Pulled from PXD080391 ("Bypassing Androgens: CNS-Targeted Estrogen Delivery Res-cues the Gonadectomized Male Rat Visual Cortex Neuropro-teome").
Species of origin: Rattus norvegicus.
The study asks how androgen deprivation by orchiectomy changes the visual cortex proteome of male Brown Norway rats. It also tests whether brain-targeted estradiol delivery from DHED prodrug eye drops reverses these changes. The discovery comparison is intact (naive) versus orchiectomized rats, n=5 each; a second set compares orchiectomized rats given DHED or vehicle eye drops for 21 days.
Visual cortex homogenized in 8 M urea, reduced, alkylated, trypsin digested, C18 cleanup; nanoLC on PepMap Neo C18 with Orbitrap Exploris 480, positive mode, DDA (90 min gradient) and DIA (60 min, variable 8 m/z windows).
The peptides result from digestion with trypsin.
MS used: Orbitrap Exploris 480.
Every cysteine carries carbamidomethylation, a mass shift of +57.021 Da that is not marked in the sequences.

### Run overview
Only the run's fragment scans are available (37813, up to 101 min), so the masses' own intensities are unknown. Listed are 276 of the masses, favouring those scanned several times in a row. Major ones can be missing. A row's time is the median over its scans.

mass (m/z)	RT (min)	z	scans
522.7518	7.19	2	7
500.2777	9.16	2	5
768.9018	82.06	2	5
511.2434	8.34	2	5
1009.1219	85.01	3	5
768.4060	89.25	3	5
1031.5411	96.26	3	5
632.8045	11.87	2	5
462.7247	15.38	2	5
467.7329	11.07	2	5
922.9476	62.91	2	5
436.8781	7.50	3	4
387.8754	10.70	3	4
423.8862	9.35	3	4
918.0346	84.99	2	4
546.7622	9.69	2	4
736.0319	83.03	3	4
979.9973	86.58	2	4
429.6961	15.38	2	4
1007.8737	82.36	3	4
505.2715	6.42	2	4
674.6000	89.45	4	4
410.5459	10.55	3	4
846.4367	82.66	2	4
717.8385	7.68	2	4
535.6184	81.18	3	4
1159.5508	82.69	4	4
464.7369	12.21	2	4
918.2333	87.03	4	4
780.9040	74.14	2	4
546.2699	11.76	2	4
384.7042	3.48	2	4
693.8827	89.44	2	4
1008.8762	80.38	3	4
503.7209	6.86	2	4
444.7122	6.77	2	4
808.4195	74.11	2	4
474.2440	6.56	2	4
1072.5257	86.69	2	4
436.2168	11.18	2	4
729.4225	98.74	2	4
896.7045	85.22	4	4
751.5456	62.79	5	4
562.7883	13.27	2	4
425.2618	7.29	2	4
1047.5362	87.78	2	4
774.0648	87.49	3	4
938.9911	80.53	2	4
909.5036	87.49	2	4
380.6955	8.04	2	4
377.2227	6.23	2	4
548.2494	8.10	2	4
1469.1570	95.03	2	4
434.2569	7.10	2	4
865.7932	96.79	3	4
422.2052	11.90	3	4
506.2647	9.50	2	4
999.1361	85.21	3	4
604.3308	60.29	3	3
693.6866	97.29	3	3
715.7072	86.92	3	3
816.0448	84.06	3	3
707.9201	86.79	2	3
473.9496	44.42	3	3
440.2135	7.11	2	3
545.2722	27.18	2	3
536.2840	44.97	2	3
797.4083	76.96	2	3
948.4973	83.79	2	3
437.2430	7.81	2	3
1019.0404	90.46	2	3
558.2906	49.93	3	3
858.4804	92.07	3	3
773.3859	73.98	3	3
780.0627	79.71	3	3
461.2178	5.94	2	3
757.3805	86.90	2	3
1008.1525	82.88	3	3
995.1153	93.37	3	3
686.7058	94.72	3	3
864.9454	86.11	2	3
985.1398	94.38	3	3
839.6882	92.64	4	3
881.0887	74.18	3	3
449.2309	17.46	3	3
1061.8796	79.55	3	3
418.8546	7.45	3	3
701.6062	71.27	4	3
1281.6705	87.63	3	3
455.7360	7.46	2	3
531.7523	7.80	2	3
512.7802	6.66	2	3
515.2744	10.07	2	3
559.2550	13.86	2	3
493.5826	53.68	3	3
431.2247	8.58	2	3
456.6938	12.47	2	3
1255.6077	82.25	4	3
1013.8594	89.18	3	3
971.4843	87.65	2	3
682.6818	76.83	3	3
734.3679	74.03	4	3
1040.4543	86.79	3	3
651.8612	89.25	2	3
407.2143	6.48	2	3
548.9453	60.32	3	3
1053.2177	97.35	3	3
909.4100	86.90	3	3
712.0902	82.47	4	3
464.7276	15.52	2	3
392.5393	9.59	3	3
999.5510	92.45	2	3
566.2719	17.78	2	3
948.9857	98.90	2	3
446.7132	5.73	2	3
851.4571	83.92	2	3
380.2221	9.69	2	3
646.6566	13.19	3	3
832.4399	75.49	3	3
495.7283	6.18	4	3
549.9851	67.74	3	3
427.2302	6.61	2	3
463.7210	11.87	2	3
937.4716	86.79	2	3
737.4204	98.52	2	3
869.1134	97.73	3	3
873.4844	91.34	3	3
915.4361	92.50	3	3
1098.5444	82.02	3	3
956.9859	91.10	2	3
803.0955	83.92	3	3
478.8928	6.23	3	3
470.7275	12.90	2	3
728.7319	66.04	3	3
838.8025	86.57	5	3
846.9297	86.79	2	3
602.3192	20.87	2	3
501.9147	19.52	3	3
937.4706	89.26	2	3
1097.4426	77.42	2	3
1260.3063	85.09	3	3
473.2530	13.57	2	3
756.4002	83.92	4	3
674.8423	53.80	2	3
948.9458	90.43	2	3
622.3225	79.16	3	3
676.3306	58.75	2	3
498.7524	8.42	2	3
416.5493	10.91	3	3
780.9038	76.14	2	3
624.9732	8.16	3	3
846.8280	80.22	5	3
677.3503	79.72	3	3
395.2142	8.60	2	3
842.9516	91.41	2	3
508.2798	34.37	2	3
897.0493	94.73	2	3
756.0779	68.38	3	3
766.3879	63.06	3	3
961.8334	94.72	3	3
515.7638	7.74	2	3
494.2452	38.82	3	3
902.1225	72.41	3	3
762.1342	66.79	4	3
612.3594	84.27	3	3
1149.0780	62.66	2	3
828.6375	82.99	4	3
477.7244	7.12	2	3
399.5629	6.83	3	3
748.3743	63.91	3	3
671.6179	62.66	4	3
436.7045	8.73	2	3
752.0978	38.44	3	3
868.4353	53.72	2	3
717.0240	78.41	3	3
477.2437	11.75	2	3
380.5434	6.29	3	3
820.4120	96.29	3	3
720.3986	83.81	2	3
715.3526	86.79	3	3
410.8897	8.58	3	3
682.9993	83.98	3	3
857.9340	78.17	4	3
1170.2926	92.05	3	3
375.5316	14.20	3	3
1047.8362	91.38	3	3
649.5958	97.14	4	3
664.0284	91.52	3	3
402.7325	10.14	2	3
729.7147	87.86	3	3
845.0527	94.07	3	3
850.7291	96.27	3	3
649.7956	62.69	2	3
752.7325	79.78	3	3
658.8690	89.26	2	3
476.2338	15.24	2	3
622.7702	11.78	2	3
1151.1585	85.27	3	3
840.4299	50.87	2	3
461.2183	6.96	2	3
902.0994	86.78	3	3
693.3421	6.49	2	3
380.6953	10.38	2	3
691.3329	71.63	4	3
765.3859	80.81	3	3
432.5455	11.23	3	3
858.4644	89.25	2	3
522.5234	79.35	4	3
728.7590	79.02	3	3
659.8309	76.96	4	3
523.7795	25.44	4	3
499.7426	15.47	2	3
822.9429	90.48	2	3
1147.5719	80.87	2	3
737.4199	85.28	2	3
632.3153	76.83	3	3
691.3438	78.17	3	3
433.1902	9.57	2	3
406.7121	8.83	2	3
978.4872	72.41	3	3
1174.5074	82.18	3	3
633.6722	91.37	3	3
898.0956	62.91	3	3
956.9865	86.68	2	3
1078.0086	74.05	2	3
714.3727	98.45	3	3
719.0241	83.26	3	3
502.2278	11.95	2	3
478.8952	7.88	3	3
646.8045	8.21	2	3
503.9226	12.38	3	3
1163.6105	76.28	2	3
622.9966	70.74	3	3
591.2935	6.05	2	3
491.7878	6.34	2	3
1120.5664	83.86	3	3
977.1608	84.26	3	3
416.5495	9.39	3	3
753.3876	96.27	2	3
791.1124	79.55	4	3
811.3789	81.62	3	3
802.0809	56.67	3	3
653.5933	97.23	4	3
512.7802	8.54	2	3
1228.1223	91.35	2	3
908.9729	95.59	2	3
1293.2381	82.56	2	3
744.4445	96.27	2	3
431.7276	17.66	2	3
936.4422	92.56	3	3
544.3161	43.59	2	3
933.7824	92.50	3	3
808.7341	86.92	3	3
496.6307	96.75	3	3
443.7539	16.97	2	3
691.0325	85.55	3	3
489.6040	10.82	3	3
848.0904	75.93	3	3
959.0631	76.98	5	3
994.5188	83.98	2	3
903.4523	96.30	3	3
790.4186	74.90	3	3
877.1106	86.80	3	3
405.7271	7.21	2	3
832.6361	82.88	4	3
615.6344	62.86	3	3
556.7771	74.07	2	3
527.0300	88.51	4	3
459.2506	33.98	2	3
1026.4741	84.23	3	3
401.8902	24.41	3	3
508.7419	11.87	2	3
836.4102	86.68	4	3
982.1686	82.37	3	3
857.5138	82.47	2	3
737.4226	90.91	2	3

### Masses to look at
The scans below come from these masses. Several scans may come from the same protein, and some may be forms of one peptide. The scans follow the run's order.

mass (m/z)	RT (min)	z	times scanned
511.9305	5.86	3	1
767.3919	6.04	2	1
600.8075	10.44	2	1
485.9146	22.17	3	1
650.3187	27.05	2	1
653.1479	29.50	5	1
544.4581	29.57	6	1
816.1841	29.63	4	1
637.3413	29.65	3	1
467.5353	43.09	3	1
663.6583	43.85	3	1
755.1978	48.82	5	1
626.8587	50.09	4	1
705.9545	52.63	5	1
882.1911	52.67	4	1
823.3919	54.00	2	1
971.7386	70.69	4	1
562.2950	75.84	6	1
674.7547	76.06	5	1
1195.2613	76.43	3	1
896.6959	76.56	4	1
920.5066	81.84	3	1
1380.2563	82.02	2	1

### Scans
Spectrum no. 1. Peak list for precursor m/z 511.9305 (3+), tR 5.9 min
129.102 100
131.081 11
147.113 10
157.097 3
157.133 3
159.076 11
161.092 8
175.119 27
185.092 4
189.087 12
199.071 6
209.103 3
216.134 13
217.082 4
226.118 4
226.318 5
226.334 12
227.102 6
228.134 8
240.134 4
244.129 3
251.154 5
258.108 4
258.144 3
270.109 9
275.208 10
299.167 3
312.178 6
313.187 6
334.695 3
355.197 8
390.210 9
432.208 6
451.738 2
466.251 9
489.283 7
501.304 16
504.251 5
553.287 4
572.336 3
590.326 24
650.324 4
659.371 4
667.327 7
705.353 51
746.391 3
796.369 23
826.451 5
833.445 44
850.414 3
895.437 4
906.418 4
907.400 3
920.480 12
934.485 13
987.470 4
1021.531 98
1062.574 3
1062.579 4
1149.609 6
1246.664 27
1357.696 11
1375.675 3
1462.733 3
Candidates: {"ASEPSKTSSSAPEKK": "high, 99%"}
Source protein: Protein bassoon (Bsn, O88778)
Assignments: 129.102 is y1-H2O, 131.081 is a2, 147.113 is y1, 159.076 is b2, 251.154 is y4²⁺, 270.109 is b3-H2O, 275.208 is y2, 313.187 is internal PSK, 355.197 is internal PEK, 501.304 is y4, 572.336 is y5, 659.371 is y6, 934.485 is y9, 1062.579 is y10, 1149.609 is y11, 1246.664 is y12, 1357.696 is y13-H2O, 1462.733 is y14
Likely interfering peptide: TSKDTVSQR (2+, m/z 511.27): 175.119 is y1, 189.087 is b2, 390.210 is y3, 432.208 is b4, 590.326 is y5, 705.353 is y6, 833.445 is y7, 920.480 is y8

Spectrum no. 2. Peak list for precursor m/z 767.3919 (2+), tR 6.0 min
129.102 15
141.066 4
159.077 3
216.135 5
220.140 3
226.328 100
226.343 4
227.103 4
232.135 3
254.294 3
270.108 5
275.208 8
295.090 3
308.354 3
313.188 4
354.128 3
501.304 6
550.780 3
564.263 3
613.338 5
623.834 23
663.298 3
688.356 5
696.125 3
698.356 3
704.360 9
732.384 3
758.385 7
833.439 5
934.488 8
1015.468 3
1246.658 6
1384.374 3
The same neutral mass as scan 1, at another charge and at about the same time. Shared peaks include that scan's b2, y2, y4, y9 and y12.
Candidates: {"ASEPSKTSSSAPEKK": "fairly high, 90%"}
Source protein: Protein bassoon (Bsn, O88778)
Assignments: 129.102 is y1-H2O, 141.066 is b2-H2O, 159.077 is b2, 270.108 is b3-H2O, 275.208 is y2, 313.188 is internal PSK, 501.304 is y4, 623.834 is y12²⁺, 688.356 is y13²⁺, 758.385 is precursor-H2O²⁺, 833.439 is y8, 934.488 is y9, 1015.468 is b11-H2O, 1246.658 is y12

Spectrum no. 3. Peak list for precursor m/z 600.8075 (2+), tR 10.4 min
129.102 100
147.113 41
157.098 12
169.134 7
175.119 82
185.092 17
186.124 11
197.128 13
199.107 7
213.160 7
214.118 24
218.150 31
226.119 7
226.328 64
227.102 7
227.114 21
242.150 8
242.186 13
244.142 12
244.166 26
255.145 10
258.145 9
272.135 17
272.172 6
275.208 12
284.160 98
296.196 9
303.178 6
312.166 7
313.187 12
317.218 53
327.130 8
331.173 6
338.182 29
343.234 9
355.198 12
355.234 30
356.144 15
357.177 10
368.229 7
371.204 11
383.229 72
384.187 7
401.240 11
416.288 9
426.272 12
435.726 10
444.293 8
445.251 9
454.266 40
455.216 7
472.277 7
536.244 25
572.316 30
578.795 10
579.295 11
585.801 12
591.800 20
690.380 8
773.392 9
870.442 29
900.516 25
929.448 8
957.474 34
Candidates: {"SRSPGATQSGPR": "fairly high, 90%"}
Source protein: Protein bassoon (Bsn, O88778)
Assignments: 175.119 is y1, 226.119 is internal PGA, 227.114 is b2-NH3, 244.142 is b2, 255.145 is y2-NH3, 272.172 is y2, 303.178 is a3, 312.166 is y3-NH3, 331.173 is b3, 435.726 is y9²⁺, 591.800 is precursor-H2O²⁺, 773.392 is y8, 870.442 is y9, 929.448 is b10, 957.474 is y10

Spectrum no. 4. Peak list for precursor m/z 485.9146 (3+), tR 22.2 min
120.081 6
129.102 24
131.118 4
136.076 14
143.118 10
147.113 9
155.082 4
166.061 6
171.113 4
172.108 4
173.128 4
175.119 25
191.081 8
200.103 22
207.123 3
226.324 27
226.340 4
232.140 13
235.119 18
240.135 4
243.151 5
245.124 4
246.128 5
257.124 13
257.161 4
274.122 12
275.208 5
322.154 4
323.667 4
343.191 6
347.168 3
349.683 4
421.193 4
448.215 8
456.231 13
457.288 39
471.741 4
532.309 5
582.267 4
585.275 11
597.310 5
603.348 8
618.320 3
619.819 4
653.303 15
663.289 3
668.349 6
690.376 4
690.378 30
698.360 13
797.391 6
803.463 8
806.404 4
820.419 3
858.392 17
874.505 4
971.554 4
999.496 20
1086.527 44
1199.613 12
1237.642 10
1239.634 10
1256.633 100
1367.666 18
Candidates: {"AQGLSGQEAEGPRR": "high, 99%"}
Source protein: Protein bassoon (Bsn, O88778)
Assignments: 143.118 is internal GL-CO, 155.082 is internal GP, 171.113 is internal GL, 172.108 is a2, 175.119 is y1, 200.103 is b2, 243.151 is y4²⁺, 257.124 is b3, 343.191 is y6²⁺, 471.741 is y8²⁺, 597.310 is y5-NH3, 619.819 is y12-H2O²⁺, 668.349 is y6-NH3, 797.391 is y7-NH3, 999.496 is y9, 1086.527 is y10, 1199.613 is y11, 1256.633 is y12, 1367.666 is y13-NH3
Likely interfering peptide: PHSYPALSAEQKK (3+, m/z 485.92): 147.113 is y1, 235.119 is b2, 275.208 is y2, 532.309 is y4, 582.267 is b5, 603.348 is y5, 653.303 is b6, 690.378 is y6, 803.463 is y7, 874.505 is y8, 971.554 is y9

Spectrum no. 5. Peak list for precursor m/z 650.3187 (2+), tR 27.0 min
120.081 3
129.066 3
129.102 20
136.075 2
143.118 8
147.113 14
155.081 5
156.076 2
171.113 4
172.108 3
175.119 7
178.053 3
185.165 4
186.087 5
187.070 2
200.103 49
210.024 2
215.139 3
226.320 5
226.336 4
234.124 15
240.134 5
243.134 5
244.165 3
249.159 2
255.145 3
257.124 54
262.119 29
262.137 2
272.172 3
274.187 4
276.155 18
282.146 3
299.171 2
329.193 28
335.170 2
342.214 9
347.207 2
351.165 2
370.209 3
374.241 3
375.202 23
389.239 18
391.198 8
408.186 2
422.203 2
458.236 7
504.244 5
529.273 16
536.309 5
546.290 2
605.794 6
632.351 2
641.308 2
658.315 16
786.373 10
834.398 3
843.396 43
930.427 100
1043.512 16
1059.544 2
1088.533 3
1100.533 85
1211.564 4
Relative to scan 4, this peptide measures about 156.10 Da lighter. Recurring here: that scan's b2, b3 and y1. Shifted by that mass: scan 4's y9 to 843.396 (y8 here), y10 to 930.427 (y9 here), y11 to 1043.512 (y10 here), y12 to 1100.533 (y11 here).
Candidates: {"AQGLSGQEAEGPR": "high, 99%"}
Source protein: Protein bassoon (Bsn, O88778)
Assignments: 143.118 is internal GL-CO, 155.081 is internal GP, 171.113 is internal GL, 172.108 is a2, 175.119 is y1, 186.087 is internal QG, 187.070 is internal EG, 200.103 is b2, 255.145 is y2-NH3, 257.124 is b3, 272.172 is y2, 299.171 is internal QGL, 329.193 is y3, 342.214 is a4, 370.209 is b4, 422.203 is y8²⁺, 458.236 is y4, 529.273 is y5, 605.794 is y12-H2O²⁺, 641.308 is precursor-H2O²⁺, 658.315 is y6, 786.373 is y7, 843.396 is y8, 930.427 is y9, 1043.512 is y10, 1100.533 is y11, 1211.564 is y12-NH3

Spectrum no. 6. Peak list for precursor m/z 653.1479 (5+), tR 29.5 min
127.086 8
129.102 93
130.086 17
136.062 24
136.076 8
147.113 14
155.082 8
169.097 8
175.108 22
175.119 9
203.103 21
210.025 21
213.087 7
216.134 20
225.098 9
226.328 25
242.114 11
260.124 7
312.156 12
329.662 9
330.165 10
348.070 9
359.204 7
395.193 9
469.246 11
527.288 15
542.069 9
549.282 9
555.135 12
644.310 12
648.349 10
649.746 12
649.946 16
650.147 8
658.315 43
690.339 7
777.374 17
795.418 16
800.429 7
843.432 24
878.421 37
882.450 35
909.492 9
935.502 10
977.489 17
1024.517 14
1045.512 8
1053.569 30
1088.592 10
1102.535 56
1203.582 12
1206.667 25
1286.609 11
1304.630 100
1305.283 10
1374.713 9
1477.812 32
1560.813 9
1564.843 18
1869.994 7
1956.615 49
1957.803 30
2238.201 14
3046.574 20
Candidates: {"SKSQQQLHSPALSPAHSPAKQPLGKPEQER": "fairly high, 90%"}
Source protein: Protein bassoon (Bsn, O88778)
Assignments: 175.119 is y1, 216.134 is b2, 329.662 is y5²⁺, 469.246 is b8²⁺, 527.288 is y9²⁺, 649.746 is precursor-NH3⁵⁺, 649.946 is precursor-NH3⁵⁺ M+1, 650.147 is precursor-NH3⁵⁺ M+2, 658.315 is y5, 800.429 is b7, 843.432 is y7, 935.502 is y17²⁺, 1024.517 is b9, 1053.569 is y9, 1374.713 is b13-H2O, 1477.812 is y13, 1560.813 is b15, 1564.843 is y14, 1869.994 is y17, 2238.201 is y21, 3046.574 is y28
Likely interfering peptide: ETVVTSTTEPSR (2+, m/z 653.83): 330.165 is b3, 359.204 is y3, 690.339 is y6, 777.374 is y7, 878.421 is y8, 977.489 is y9, 1045.512 is b10

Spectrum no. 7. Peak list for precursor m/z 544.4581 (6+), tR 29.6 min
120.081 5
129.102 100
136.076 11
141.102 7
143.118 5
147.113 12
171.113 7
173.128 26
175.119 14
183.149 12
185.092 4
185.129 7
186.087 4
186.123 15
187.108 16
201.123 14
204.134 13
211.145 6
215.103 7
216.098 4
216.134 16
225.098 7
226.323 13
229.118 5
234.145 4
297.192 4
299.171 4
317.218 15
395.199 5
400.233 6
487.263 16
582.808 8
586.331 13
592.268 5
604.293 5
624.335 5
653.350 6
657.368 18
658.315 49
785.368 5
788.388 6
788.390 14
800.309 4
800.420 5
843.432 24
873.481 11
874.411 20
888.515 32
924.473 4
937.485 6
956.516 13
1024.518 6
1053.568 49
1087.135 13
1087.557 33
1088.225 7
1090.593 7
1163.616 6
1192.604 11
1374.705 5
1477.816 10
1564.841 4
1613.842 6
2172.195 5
The same neutral mass as scan 6, in a different charge state and at about the same time. Shared peaks include that scan's b7, b9, y1, y5, y7, y9, y13 and y14.
Candidates: {"SKSQQQLHSPALSPAHSPAKQPLGKPEQER": "fairly high, 90%"}
Source protein: Protein bassoon (Bsn, O88778)
Assignments: 175.119 is y1, 216.134 is b2, 297.192 is internal PAK, 582.808 is y10-NH3²⁺, 653.350 is b12²⁺, 658.315 is y5, 800.420 is b7, 843.432 is y7, 937.485 is b8, 956.516 is y8, 1024.518 is b9, 1053.568 is y9, 1163.616 is y10-H2O, 1192.604 is b11, 1374.705 is b13-H2O, 1477.816 is y13, 1564.841 is y14
Likely interfering peptide: IANPVEGSSGR (2+, m/z 543.78): 185.129 is b2, 299.171 is b3, 592.268 is y6, 624.335 is b6, 788.390 is y8

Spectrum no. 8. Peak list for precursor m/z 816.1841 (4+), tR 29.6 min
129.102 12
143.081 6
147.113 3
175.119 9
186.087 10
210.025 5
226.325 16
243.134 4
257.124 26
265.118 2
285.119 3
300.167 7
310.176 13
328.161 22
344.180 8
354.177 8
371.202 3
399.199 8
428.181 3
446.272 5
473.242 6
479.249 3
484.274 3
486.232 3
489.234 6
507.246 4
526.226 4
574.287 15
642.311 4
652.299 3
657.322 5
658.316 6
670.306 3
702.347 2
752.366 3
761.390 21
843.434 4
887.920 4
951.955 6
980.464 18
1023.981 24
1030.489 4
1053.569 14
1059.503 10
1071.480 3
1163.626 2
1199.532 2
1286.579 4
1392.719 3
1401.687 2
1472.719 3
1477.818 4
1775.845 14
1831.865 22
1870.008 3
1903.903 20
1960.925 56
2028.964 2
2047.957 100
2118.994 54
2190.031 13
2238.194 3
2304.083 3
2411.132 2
The same neutral mass as scan 7, at another charge and at about the same time. Shared peaks include scan 7's y1, y5, y7, y9 and y13.
Candidates: {"SKSQQQLHSPALSPAHSPAKQPLGKPEQER": "fairly high, 90%"}
Source protein: Protein bassoon (Bsn, O88778)
Assignments: 143.081 is b3-H2O²⁺, 175.119 is y1, 344.180 is b6²⁺, 658.316 is y5, 670.306 is b6-NH3, 843.434 is y7, 1053.569 is y9, 1163.626 is y10-H2O, 1392.719 is b13, 1477.818 is y13, 1870.008 is y17, 2238.194 is y21
Likely interfering peptide: AANAASGAGGSSAAAGSRPGDGGSLGSGAR (3+, m/z 815.72): 257.124 is b3, 328.161 is b4, 399.199 is b5, 486.232 is b6, 761.390 is y9, 1030.489 is y12, 1401.687 is y16, 1472.719 is y17, 1831.865 is y22

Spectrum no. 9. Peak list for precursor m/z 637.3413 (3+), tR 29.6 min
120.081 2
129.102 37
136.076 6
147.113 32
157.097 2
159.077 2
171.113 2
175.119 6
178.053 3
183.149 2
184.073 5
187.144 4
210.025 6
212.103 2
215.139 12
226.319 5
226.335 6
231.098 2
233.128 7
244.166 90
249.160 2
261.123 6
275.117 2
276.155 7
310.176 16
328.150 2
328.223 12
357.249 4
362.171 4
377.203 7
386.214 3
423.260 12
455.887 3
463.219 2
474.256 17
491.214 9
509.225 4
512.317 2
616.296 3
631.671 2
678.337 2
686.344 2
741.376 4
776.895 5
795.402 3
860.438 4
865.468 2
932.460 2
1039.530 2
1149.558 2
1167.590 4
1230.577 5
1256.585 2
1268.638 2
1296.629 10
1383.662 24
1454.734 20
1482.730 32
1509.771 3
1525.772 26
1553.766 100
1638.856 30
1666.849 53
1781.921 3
Candidates: {"ASARPRPESSQESVALPK": "high, 99%"}
Source protein: Protein bassoon (Bsn, O88778)
Assignments: 129.102 is y1-H2O, 147.113 is y1, 159.077 is b2, 171.113 is internal VA, 212.103 is b3-H2O, 244.166 is y2, 357.249 is y3, 386.214 is b4, 631.671 is precursor-NH3³⁺, 865.468 is b8, 1039.530 is b10, 1167.590 is b11, 1268.638 is a12, 1296.629 is b12, 1383.662 is b13, 1454.734 is a14, 1482.730 is b14, 1525.772 is a15, 1553.766 is b15, 1638.856 is a16, 1666.849 is b16

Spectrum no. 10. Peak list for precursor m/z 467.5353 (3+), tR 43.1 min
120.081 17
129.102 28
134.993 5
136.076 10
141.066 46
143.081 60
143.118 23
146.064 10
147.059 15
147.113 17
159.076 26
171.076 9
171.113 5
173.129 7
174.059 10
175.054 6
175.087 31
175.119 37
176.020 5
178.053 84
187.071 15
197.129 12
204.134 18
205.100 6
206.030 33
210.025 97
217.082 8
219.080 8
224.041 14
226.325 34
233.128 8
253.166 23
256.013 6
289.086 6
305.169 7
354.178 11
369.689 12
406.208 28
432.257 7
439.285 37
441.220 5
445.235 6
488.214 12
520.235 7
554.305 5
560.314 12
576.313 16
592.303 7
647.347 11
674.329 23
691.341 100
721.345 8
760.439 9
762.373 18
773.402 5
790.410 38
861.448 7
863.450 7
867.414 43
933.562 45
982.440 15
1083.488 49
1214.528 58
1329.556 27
Candidates: {"ADMTDEEFMRR": "high, 99%"}
Source protein: Protein bassoon (Bsn, O88778)
Assignments: 120.081 is Imm-F, 159.076 is a2, 175.119 is y1, 187.071 is b2, 305.169 is y4²⁺, 369.689 is y5²⁺, 445.235 is y3-NH3, 592.303 is y4-NH3, 721.345 is y5-NH3, 867.414 is y6, 982.440 is y7, 1083.488 is y8, 1214.528 is y9, 1329.556 is y10

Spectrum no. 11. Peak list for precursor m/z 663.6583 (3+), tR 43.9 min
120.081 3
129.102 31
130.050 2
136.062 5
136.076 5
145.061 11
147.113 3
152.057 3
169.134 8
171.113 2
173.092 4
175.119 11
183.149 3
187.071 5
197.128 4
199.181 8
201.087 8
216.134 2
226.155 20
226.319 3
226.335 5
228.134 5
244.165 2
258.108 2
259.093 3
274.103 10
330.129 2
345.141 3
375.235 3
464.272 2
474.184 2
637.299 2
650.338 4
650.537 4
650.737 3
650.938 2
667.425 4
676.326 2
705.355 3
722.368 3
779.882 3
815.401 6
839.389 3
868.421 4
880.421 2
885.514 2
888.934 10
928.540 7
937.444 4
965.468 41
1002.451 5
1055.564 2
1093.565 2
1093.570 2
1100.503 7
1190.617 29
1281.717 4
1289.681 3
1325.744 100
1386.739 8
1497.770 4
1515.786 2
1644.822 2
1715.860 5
Candidates: {"SGEAEEPVPKPYSQDLSR": "high, 99%"}
Source protein: Protein bassoon (Bsn, O88778)
Assignments: 136.076 is Imm-Y, 145.061 is b2, 175.119 is y1, 258.108 is internal GEA, 274.103 is b3, 330.129 is internal EAE, 345.141 is b4, 375.235 is y3, 474.184 is b5, 705.355 is y6, 868.421 is y7, 965.468 is y8, 1093.565 is y9, 1190.617 is y10, 1289.681 is y11, 1386.739 is y12, 1497.770 is y13-H2O, 1515.786 is y13, 1644.822 is y14, 1715.860 is y15

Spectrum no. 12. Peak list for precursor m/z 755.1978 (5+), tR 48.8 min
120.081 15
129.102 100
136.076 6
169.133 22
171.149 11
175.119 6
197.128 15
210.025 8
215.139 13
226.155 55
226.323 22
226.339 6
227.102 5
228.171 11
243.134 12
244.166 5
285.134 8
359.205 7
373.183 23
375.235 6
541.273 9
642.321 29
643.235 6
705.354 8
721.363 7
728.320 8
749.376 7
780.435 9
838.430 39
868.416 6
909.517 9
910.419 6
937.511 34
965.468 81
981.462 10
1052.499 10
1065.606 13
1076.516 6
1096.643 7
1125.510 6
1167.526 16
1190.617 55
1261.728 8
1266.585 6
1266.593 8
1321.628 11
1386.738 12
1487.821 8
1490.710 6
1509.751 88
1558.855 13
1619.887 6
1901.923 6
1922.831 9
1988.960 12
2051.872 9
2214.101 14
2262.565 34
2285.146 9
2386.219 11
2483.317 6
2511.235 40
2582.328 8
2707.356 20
Against scan 11, the neutral mass is about 1783.00 Da heavier. The peaks in common include that scan's y1, y3, y6, y7, y8, y10 and y12.
Candidates: {"RTDPATPVVKPVPEAPKSGEAEEPVPKPYSQDLSR": "high, 99%"}
Source protein: Protein bassoon (Bsn, O88778)
Assignments: 136.076 is Imm-Y, 169.133 is internal PV-CO, 175.119 is y1, 197.128 is internal PV, 226.155 is internal KP, 227.102 is internal PE, 228.171 is internal VK, 373.183 is b3, 375.235 is y3, 541.273 is b5, 642.321 is b6, 705.354 is y6, 721.363 is b7-H2O, 868.416 is y7, 909.517 is a9, 937.511 is b9, 965.468 is y8, 1065.606 is b10, 1190.617 is y10, 1261.728 is b12, 1386.738 is y12, 1487.821 is b14, 1558.855 is b15, 1901.923 is y17, 1988.960 is y18, 2214.101 is y20, 2285.146 is y21, 2386.219 is b23, 2511.235 is y23, 2582.328 is b25, 2707.356 is y25

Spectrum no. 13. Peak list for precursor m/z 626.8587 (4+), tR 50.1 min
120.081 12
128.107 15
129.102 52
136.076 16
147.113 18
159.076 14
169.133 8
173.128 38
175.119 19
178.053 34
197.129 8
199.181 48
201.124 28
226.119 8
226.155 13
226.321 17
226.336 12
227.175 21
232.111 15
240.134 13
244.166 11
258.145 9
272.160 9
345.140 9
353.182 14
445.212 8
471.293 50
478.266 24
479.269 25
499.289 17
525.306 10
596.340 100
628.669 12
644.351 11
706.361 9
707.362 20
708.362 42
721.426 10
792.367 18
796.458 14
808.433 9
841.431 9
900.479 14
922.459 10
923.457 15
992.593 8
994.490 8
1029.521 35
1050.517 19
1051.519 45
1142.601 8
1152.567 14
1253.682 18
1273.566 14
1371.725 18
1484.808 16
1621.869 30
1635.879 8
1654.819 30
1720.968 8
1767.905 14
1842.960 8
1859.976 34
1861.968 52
Candidates: {"TGIPVKAEPVPKPPPETAVPPGTPK": "fairly high, 90%"}
Source protein: Protein bassoon (Bsn, O88778)
Assignments: 129.102 is y1-H2O, 147.113 is y1, 159.076 is b2, 226.155 is y2-H2O, 244.166 is y2, 272.160 is b3, 499.289 is y5, 596.340 is y6, 644.351 is y13²⁺, 796.458 is b8, 1720.968 is b17-H2O

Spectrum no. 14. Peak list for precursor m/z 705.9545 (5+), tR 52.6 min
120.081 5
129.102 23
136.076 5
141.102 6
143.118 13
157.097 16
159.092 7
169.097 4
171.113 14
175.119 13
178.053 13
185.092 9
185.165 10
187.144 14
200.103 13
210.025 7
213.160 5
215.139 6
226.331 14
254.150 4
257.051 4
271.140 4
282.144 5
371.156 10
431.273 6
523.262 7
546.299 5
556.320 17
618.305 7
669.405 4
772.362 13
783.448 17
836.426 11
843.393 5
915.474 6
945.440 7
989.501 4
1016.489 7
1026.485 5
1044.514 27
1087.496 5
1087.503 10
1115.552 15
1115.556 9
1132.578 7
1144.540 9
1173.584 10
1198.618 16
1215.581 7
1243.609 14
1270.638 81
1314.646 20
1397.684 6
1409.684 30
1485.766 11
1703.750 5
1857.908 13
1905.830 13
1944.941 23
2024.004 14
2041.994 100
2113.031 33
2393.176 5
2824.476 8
Candidates: {"VGSSMRPSLEAQAVAPSGEWSKPPSGSAVEDQKR": "high, 99%"}
Source protein: Protein bassoon (Bsn, O88778)
Assignments: 129.102 is a2, 141.102 is internal AP-CO, 143.118 is internal AV-CO, 157.097 is b2, 159.092 is Imm-W, 169.097 is internal AP, 171.113 is internal AV, 175.119 is y1, 185.092 is internal PS, 200.103 is internal AQ, 271.140 is internal AQA, 282.144 is internal PPS, 371.156 is internal PSGE, 431.273 is y3, 546.299 is y4, 618.305 is b6, 836.426 is y15²⁺, 915.474 is b9, 989.501 is y9, 1044.514 is b10, 1115.552 is b11, 1173.584 is y11, 1243.609 is b12, 1270.638 is y12, 1314.646 is b13, 1397.684 is y27-NH3²⁺, 1485.766 is y14, 1857.908 is y17, 1944.941 is y18, 2041.994 is y19, 2113.031 is y20, 2393.176 is y23-H2O
Likely interfering peptide: TLSDNVNLPQGVR (2+, m/z 706.88): 215.139 is b2, 556.320 is y5, 669.405 is y6, 783.448 is y7, 1198.618 is y11

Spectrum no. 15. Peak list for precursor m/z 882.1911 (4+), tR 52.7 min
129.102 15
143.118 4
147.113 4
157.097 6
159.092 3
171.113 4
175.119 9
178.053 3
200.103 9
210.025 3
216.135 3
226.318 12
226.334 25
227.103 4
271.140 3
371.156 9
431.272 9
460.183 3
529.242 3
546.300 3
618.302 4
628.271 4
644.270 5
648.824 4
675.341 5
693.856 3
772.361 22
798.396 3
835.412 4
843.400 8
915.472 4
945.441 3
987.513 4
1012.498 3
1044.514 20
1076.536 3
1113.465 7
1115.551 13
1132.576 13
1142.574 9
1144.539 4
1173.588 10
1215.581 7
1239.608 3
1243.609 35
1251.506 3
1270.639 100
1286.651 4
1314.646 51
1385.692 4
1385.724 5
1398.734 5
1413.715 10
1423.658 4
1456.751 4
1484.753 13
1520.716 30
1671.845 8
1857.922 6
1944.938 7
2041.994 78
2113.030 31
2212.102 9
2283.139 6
The same neutral mass as scan 14, in a different charge state and at about the same time. Shared peaks include scan 14's y3, y4, y11, y12, y17, y18, y19 and y20.
Candidates: {"VGSSMRPSLEAQAVAPSGEWSKPPSGSAVEDQKR": "high, 99%"}
Source protein: Protein bassoon (Bsn, O88778)
Assignments: 129.102 is a2, 143.118 is internal AV-CO, 157.097 is b2, 159.092 is Imm-W, 171.113 is internal AV, 175.119 is y1, 200.103 is internal AQ, 216.135 is a3, 271.140 is internal AQA, 371.156 is internal PSGE, 431.272 is y3, 460.183 is internal SGEW, 546.300 is y4, 618.302 is b6, 644.270 is internal PSGEWS, 648.824 is b13-H2O²⁺, 675.341 is y5, 915.472 is b9, 1044.514 is b10, 1076.536 is y10, 1115.551 is b11, 1173.588 is y11, 1243.609 is b12, 1270.639 is y12, 1286.651 is a13, 1314.646 is b13, 1385.724 is a14, 1398.734 is y13, 1413.715 is b14, 1456.751 is a15, 1484.753 is b15, 1671.845 is y15, 1857.922 is y17, 1944.938 is y18, 2041.994 is y19, 2113.030 is y20, 2212.102 is y21, 2283.139 is y22

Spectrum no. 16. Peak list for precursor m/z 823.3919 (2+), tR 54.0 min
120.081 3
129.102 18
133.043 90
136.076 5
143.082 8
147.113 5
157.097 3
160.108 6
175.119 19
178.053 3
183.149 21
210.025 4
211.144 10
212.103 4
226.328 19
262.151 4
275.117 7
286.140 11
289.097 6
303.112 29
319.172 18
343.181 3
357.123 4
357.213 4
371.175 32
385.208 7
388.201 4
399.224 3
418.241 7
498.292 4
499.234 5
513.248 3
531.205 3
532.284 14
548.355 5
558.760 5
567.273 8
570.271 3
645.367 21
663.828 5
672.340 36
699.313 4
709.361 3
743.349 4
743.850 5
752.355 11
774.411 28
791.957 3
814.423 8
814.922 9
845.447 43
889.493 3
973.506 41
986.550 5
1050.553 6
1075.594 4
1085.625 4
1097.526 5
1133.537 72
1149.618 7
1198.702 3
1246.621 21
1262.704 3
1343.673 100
Candidates: {"AACPLCQAELNVGSR": "high, 99%"}
Source protein: Protein bassoon (Bsn, O88778)
Assignments: 129.102 is internal VG-CO, 133.043 is Imm-C(cam), 143.082 is b2, 157.097 is internal VG, 175.119 is y1, 183.149 is internal PL-CO, 211.144 is internal PL, 262.151 is y2, 275.117 is a3, 289.097 is internal CQ, 303.112 is b3, 319.172 is y3, 371.175 is internal CPL, 418.241 is y4, 499.234 is internal PLCQ, 513.248 is b5, 531.205 is internal CPLC, 532.284 is y5, 558.760 is y10-NH3²⁺, 567.273 is y10²⁺, 570.271 is internal PLCQA, 645.367 is y6, 663.828 is y12-NH3²⁺, 672.340 is y12²⁺, 699.313 is internal PLCQAE, 743.349 is y13-H2O²⁺, 743.850 is y13-NH3²⁺, 752.355 is y13²⁺, 774.411 is y7, 845.447 is y8, 973.506 is y9, 1133.537 is y10, 1246.621 is y11, 1343.673 is y12

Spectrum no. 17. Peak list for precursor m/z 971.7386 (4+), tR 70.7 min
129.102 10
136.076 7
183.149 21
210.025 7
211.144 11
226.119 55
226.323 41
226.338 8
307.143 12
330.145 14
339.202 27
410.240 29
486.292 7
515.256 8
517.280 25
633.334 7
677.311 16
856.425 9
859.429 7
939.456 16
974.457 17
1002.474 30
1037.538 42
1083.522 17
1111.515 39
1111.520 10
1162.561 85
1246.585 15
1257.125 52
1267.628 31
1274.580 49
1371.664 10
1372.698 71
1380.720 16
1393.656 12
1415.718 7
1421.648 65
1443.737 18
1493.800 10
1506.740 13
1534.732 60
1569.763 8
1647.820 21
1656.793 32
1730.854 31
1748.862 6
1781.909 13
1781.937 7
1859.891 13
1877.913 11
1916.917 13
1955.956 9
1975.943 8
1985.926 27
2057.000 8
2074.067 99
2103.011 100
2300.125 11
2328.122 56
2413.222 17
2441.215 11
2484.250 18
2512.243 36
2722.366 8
Candidates: {"SGRSPSVSPDRGSTPTSPYSVPQIAPLPSSTLCPICK": "fairly high, 90%"}
Source protein: Protein bassoon (Bsn, O88778)
Assignments: 129.102 is y1-H2O, 136.076 is Imm-Y, 183.149 is internal PL-CO, 211.144 is internal PL, 226.119 is internal PQ, 307.143 is y2, 339.202 is internal PQI, 410.240 is internal PQIA, 517.280 is y4, 677.311 is y5, 1002.474 is b20²⁺, 1162.561 is y10, 1371.664 is b14, 1372.698 is y12, 1443.737 is y13, 1506.740 is y28-NH3²⁺, 1569.763 is b16, 1647.820 is y31-H2O²⁺, 1656.793 is b17, 1748.862 is y33²⁺, 1781.937 is y16, 1916.917 is b19, 1985.926 is b20-H2O, 2103.011 is b21, 2300.125 is a23, 2328.122 is b23, 2413.222 is a24, 2441.215 is b24, 2484.250 is a25, 2512.243 is b25, 2722.366 is b27
Likely interfering peptide: YLRAEPEDHYFLLTEPPLNTPENR (3+, m/z 972.15): 515.256 is y4, 633.334 is b5, 859.429 is b7, 974.457 is b8, 1037.538 is y9, 1111.515 is b9, 1267.628 is y11, 1274.580 is b10, 1380.720 is y12, 1421.648 is b11, 1493.800 is y13, 1534.732 is b12, 1877.913 is b15

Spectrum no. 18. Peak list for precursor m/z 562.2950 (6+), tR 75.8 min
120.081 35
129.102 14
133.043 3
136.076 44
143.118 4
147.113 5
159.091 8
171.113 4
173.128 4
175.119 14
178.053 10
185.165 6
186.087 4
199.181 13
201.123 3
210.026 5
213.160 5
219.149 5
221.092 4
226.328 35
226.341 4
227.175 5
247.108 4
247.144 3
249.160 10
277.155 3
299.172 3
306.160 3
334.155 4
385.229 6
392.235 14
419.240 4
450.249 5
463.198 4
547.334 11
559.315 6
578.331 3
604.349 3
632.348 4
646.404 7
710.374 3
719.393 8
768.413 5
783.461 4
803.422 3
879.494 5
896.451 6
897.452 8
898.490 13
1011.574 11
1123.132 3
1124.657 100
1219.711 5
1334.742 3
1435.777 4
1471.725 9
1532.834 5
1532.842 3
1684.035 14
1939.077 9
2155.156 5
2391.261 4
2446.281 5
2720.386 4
Candidates: {"YLGQGLQYGSFTDLRHPTDLLSHPLPMRR": "fairly high, 90%"}
Source protein: a variant or close relative of Protein bassoon (Bsn, O88778)
Assignments: 120.081 is Imm-F, 136.076 is Imm-Y, 175.119 is y1, 249.160 is a2, 277.155 is b2, 299.172 is internal LGQ, 385.229 is y6²⁺, 559.315 is y4, 1219.711 is y10, 1334.742 is y11, 1435.777 is y12, 1532.834 is y13, 1939.077 is y16, 2155.156 is y18, 2446.281 is y21, 2720.386 is y23-NH3

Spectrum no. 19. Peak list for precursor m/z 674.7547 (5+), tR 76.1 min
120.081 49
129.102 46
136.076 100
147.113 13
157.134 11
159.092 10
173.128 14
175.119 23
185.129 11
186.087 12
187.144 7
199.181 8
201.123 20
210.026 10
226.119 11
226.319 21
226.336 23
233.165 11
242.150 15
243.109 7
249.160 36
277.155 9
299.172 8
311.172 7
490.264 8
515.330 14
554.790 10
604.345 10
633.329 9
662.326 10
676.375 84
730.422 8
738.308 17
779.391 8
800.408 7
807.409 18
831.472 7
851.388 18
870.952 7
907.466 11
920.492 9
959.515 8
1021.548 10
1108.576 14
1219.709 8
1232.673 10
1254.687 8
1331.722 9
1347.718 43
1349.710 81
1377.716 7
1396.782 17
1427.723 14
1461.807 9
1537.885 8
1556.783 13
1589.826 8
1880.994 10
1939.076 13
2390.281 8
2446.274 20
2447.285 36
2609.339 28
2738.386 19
Candidates: {"YLGQGLQYGSFTDLRHPTDLLSHPLPMRR isolated at M+1": "low, 55%", "anything else": "low, 45%"}
Source protein: a variant or close relative of Protein bassoon (Bsn, O88778), if the peptide is right
Assignments: 120.081 is Imm-F, 136.076 is Imm-Y, 175.119 is y1, 243.109 is internal GQG, 249.160 is a2, 277.155 is b2, 299.172 is internal LGQ, 1219.709 is y10, 1939.076 is y16, 2446.274 is y21, 2447.285 is y21 M+1, 2609.339 is y22

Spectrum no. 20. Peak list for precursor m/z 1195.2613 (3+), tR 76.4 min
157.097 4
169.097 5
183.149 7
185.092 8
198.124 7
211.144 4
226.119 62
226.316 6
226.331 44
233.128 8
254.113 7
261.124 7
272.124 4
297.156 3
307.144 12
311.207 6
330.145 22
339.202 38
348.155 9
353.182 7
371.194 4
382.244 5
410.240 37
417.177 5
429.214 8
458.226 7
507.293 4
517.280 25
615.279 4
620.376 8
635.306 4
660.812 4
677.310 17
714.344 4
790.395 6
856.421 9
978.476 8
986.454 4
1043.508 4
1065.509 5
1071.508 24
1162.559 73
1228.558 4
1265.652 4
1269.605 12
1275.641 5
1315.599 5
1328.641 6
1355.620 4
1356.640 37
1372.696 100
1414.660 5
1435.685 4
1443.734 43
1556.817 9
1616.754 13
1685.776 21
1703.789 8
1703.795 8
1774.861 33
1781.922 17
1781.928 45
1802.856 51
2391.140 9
Compared with scan 17, this peptide measures about 300.16 Da lighter. Shared peaks include that scan's y2, y4, y5, y10, y12, y13 and y16. Moved by the same mass: scan 17's b14 to 1071.508 (b11 here), b16 to 1269.605 (b13 here), b17 to 1356.640 (b14 here), b19 to 1616.754 (b16 here), b21 to 1802.856 (b18 here).
Candidates: {"SPSVSPDRGSTPTSPYSVPQIAPLPSSTLCPICK": "high, 99%"}
Source protein: Protein bassoon (Bsn, O88778)
Assignments: 157.097 is a2, 169.097 is internal AP, 183.149 is internal PL-CO, 185.092 is b2, 198.124 is internal PQ-CO, 211.144 is internal PL, 226.119 is internal PQ, 233.128 is internal PY-CO, 254.113 is b3-H2O, 261.124 is internal PY, 272.124 is b3, 307.144 is y2, 330.145 is internal SPY-H2O, 339.202 is internal PQI, 348.155 is internal SPY, 353.182 is b4-H2O, 371.194 is b4, 410.240 is internal PQIA, 458.226 is b5, 507.293 is internal PQIAP, 517.280 is y4, 620.376 is internal PQIAPL, 635.306 is b13²⁺, 677.310 is y5, 790.395 is y6, 978.476 is y8, 1043.508 is a11, 1065.509 is y9, 1071.508 is b11, 1162.559 is y10, 1269.605 is b13, 1275.641 is y11, 1328.641 is a14, 1356.640 is b14, 1372.696 is y12, 1435.685 is b15-H2O, 1443.734 is y13, 1556.817 is y14, 1616.754 is b16, 1685.776 is b17-H2O, 1703.789 is b17, 1774.861 is a18, 1781.928 is y16, 1802.856 is b18

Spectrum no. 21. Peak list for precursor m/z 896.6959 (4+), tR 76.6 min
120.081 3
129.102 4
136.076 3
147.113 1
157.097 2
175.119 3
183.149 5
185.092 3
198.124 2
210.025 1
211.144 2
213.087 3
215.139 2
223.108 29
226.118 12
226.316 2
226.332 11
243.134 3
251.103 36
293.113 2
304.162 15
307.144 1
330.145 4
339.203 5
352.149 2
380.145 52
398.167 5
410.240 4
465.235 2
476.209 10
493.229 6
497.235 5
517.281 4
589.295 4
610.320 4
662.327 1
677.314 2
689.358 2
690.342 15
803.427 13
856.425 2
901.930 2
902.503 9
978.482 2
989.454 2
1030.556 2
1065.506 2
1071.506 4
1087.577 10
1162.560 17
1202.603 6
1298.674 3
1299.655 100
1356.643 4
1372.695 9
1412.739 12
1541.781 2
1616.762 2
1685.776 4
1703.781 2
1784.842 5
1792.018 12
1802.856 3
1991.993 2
The same neutral mass as scan 20, at another charge and at about the same time. Recurring here: scan 20's b18, y2, y4, y5, y8, y9, y10 and y12.
Candidates: {"SPSVSPDRGSTPTSPYSVPQIAPLPSSTLCPICK": "fairly high, 90%"}
Source protein: Protein bassoon (Bsn, O88778)
Assignments: 129.102 is y1-H2O, 136.076 is Imm-Y, 147.113 is y1, 157.097 is a2, 185.092 is b2, 307.144 is y2, 517.281 is y4, 677.314 is y5, 901.930 is b18²⁺, 978.482 is y8, 1065.506 is y9, 1071.506 is b11, 1162.560 is y10, 1202.603 is b24-H2O²⁺, 1356.643 is b14, 1372.695 is y12, 1616.762 is b16, 1685.776 is b17-H2O, 1703.781 is b17, 1784.842 is b18-H2O, 1802.856 is b18

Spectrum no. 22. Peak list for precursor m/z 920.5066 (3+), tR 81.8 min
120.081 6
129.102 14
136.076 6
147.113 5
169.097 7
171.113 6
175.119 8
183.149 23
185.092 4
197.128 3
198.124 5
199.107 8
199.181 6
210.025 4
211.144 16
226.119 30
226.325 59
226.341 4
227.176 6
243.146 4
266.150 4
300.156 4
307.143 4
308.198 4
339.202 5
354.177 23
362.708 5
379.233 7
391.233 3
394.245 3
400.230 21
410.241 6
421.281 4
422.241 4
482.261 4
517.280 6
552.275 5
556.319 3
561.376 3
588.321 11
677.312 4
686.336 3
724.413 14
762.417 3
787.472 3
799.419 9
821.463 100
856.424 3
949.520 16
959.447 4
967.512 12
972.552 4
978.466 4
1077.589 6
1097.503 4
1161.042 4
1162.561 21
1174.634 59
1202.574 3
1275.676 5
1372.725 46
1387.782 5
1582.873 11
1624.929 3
Candidates: {"LLEGSLGEPAPLPLPTPQQPPAGVPQR": "high, 99%"}
Source protein: a variant or close relative of Protein bassoon (Bsn, O88778)
Assignments: 169.097 is internal PA, 171.113 is internal LG, 175.119 is y1, 183.149 is internal PL-CO, 197.128 is internal VP, 198.124 is internal PQ-CO, 199.107 is internal PT, 199.181 is a2, 211.144 is internal PL, 226.119 is internal PQ, 227.176 is b2, 266.150 is internal PAP, 300.156 is internal LEG, 308.198 is internal PLP, 354.177 is internal PQQ, 362.708 is y7²⁺, 379.233 is internal PAPL, 400.230 is y3, 421.281 is internal PLPL, 422.241 is internal PPAGV, 482.261 is b5-H2O, 552.275 is internal PTPQQ, 556.319 is y5, 724.413 is y7, 799.419 is b8, 821.463 is y8, 949.520 is y9, 967.512 is b10, 1077.589 is y10, 1174.634 is y11, 1275.676 is y12, 1372.725 is y13, 1387.782 is b14, 1582.873 is y15

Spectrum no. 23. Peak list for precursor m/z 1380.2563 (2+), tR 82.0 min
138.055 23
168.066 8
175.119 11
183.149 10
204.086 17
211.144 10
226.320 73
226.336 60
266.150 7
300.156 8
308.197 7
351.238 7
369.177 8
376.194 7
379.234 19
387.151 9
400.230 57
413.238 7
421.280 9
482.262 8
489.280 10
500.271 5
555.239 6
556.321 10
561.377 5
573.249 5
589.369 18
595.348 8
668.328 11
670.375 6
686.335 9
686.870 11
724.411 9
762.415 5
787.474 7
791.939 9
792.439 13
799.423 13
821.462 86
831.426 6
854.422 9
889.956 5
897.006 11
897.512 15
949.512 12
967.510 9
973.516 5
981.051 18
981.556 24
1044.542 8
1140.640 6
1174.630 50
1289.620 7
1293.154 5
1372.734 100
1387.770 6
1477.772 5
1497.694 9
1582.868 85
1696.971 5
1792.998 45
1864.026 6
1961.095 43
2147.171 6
Same neutral mass as scan 22, at another charge and at about the same time. Shared peaks include scan 22's y3, y5, y7, y8, y9, y11, y13 and y15.
Candidates: {"LLEGSLGEPAPLPLPTPQQPPAGVPQR": "high, 99%"}
Source protein: a variant or close relative of Protein bassoon (Bsn, O88778)
Assignments: 175.119 is y1, 183.149 is internal PL-CO, 211.144 is internal PL, 266.150 is internal PAP, 300.156 is internal LEG, 308.197 is internal PLP, 379.234 is internal PAPL, 400.230 is y3, 413.238 is b4, 421.280 is internal PLPL, 482.262 is b5-H2O, 500.271 is b5, 556.321 is y5, 589.369 is internal PAPLPL, 595.348 is b6-H2O, 670.375 is b7, 686.870 is y13²⁺, 724.411 is y7, 791.939 is y15²⁺, 792.439 is y15²⁺ M+1, 799.423 is b8, 821.462 is y8, 897.006 is y17²⁺, 897.512 is y17²⁺ M+1, 949.512 is y9, 967.510 is b10, 981.051 is y19²⁺, 981.556 is y19²⁺ M+1, 1174.630 is y11, 1372.734 is y13, 1387.770 is b14, 1582.868 is y15, 1792.998 is y17, 1864.026 is y18, 1961.095 is y19, 2147.171 is y21
Likely interfering peptide: AADEVAEGKLNDHFPLVVWQTGSGTQTNMNVNEVISNR (3+, m/z 1381.01): 376.194 is y3, 387.151 is b4, 489.280 is y4, 831.426 is y7, 1044.542 is y9, 1289.620 is y11, 1497.694 is b14

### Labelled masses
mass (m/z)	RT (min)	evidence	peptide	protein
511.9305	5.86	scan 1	ASEPSKTSSSAPEKK	Bsn
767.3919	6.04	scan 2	ASEPSKTSSSAPEKK	Bsn
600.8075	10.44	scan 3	SRSPGATQSGPR	Bsn
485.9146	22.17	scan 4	AQGLSGQEAEGPRR	Bsn
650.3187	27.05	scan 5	AQGLSGQEAEGPR	Bsn
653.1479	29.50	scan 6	SKSQQQLHSPALSPAHSPAKQPLGKPEQER	Bsn
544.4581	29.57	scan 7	SKSQQQLHSPALSPAHSPAKQPLGKPEQER	Bsn
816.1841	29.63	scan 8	SKSQQQLHSPALSPAHSPAKQPLGKPEQER	Bsn
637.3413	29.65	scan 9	ASARPRPESSQESVALPK	Bsn
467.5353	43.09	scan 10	ADMTDEEFMRR	Bsn
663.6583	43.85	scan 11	SGEAEEPVPKPYSQDLSR	Bsn
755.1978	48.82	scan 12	RTDPATPVVKPVPEAPKSGEAEEPVPKPYSQDLSR	Bsn
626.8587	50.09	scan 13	TGIPVKAEPVPKPPPETAVPPGTPK	Bsn
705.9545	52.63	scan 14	VGSSMRPSLEAQAVAPSGEWSKPPSGSAVEDQKR	Bsn
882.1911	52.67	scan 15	VGSSMRPSLEAQAVAPSGEWSKPPSGSAVEDQKR	Bsn
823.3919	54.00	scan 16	AACPLCQAELNVGSR	Bsn
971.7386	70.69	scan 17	SGRSPSVSPDRGSTPTSPYSVPQIAPLPSSTLCPICK	Bsn
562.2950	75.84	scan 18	YLGQGLQYGSFTDLRHPTDLLSHPLPMRR	a variant or close relative of Bsn
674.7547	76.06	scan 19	YLGQGLQYGSFTDLRHPTDLLSHPLPMRR isolated at M+1 (uncertain)	a variant or close relative of Bsn, if the peptide is right
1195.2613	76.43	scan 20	SPSVSPDRGSTPTSPYSVPQIAPLPSSTLCPICK	Bsn
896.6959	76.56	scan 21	SPSVSPDRGSTPTSPYSVPQIAPLPSSTLCPICK	Bsn
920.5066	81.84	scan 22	LLEGSLGEPAPLPLPTPQQPPAGVPQR	a variant or close relative of Bsn
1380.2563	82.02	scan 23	LLEGSLGEPAPLPLPTPQQPPAGVPQR	a variant or close relative of Bsn

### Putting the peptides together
- Scans 1, 2, 3, 4, 5, 6, 7, 8, 9, 10, 11, 12, 13, 14, 15, 16, 17, 18, 20, 21, 22 and 23: 16 peptides of Protein bassoon (Bsn, O88778) or of its close relatives. Scan 19 may belong here too.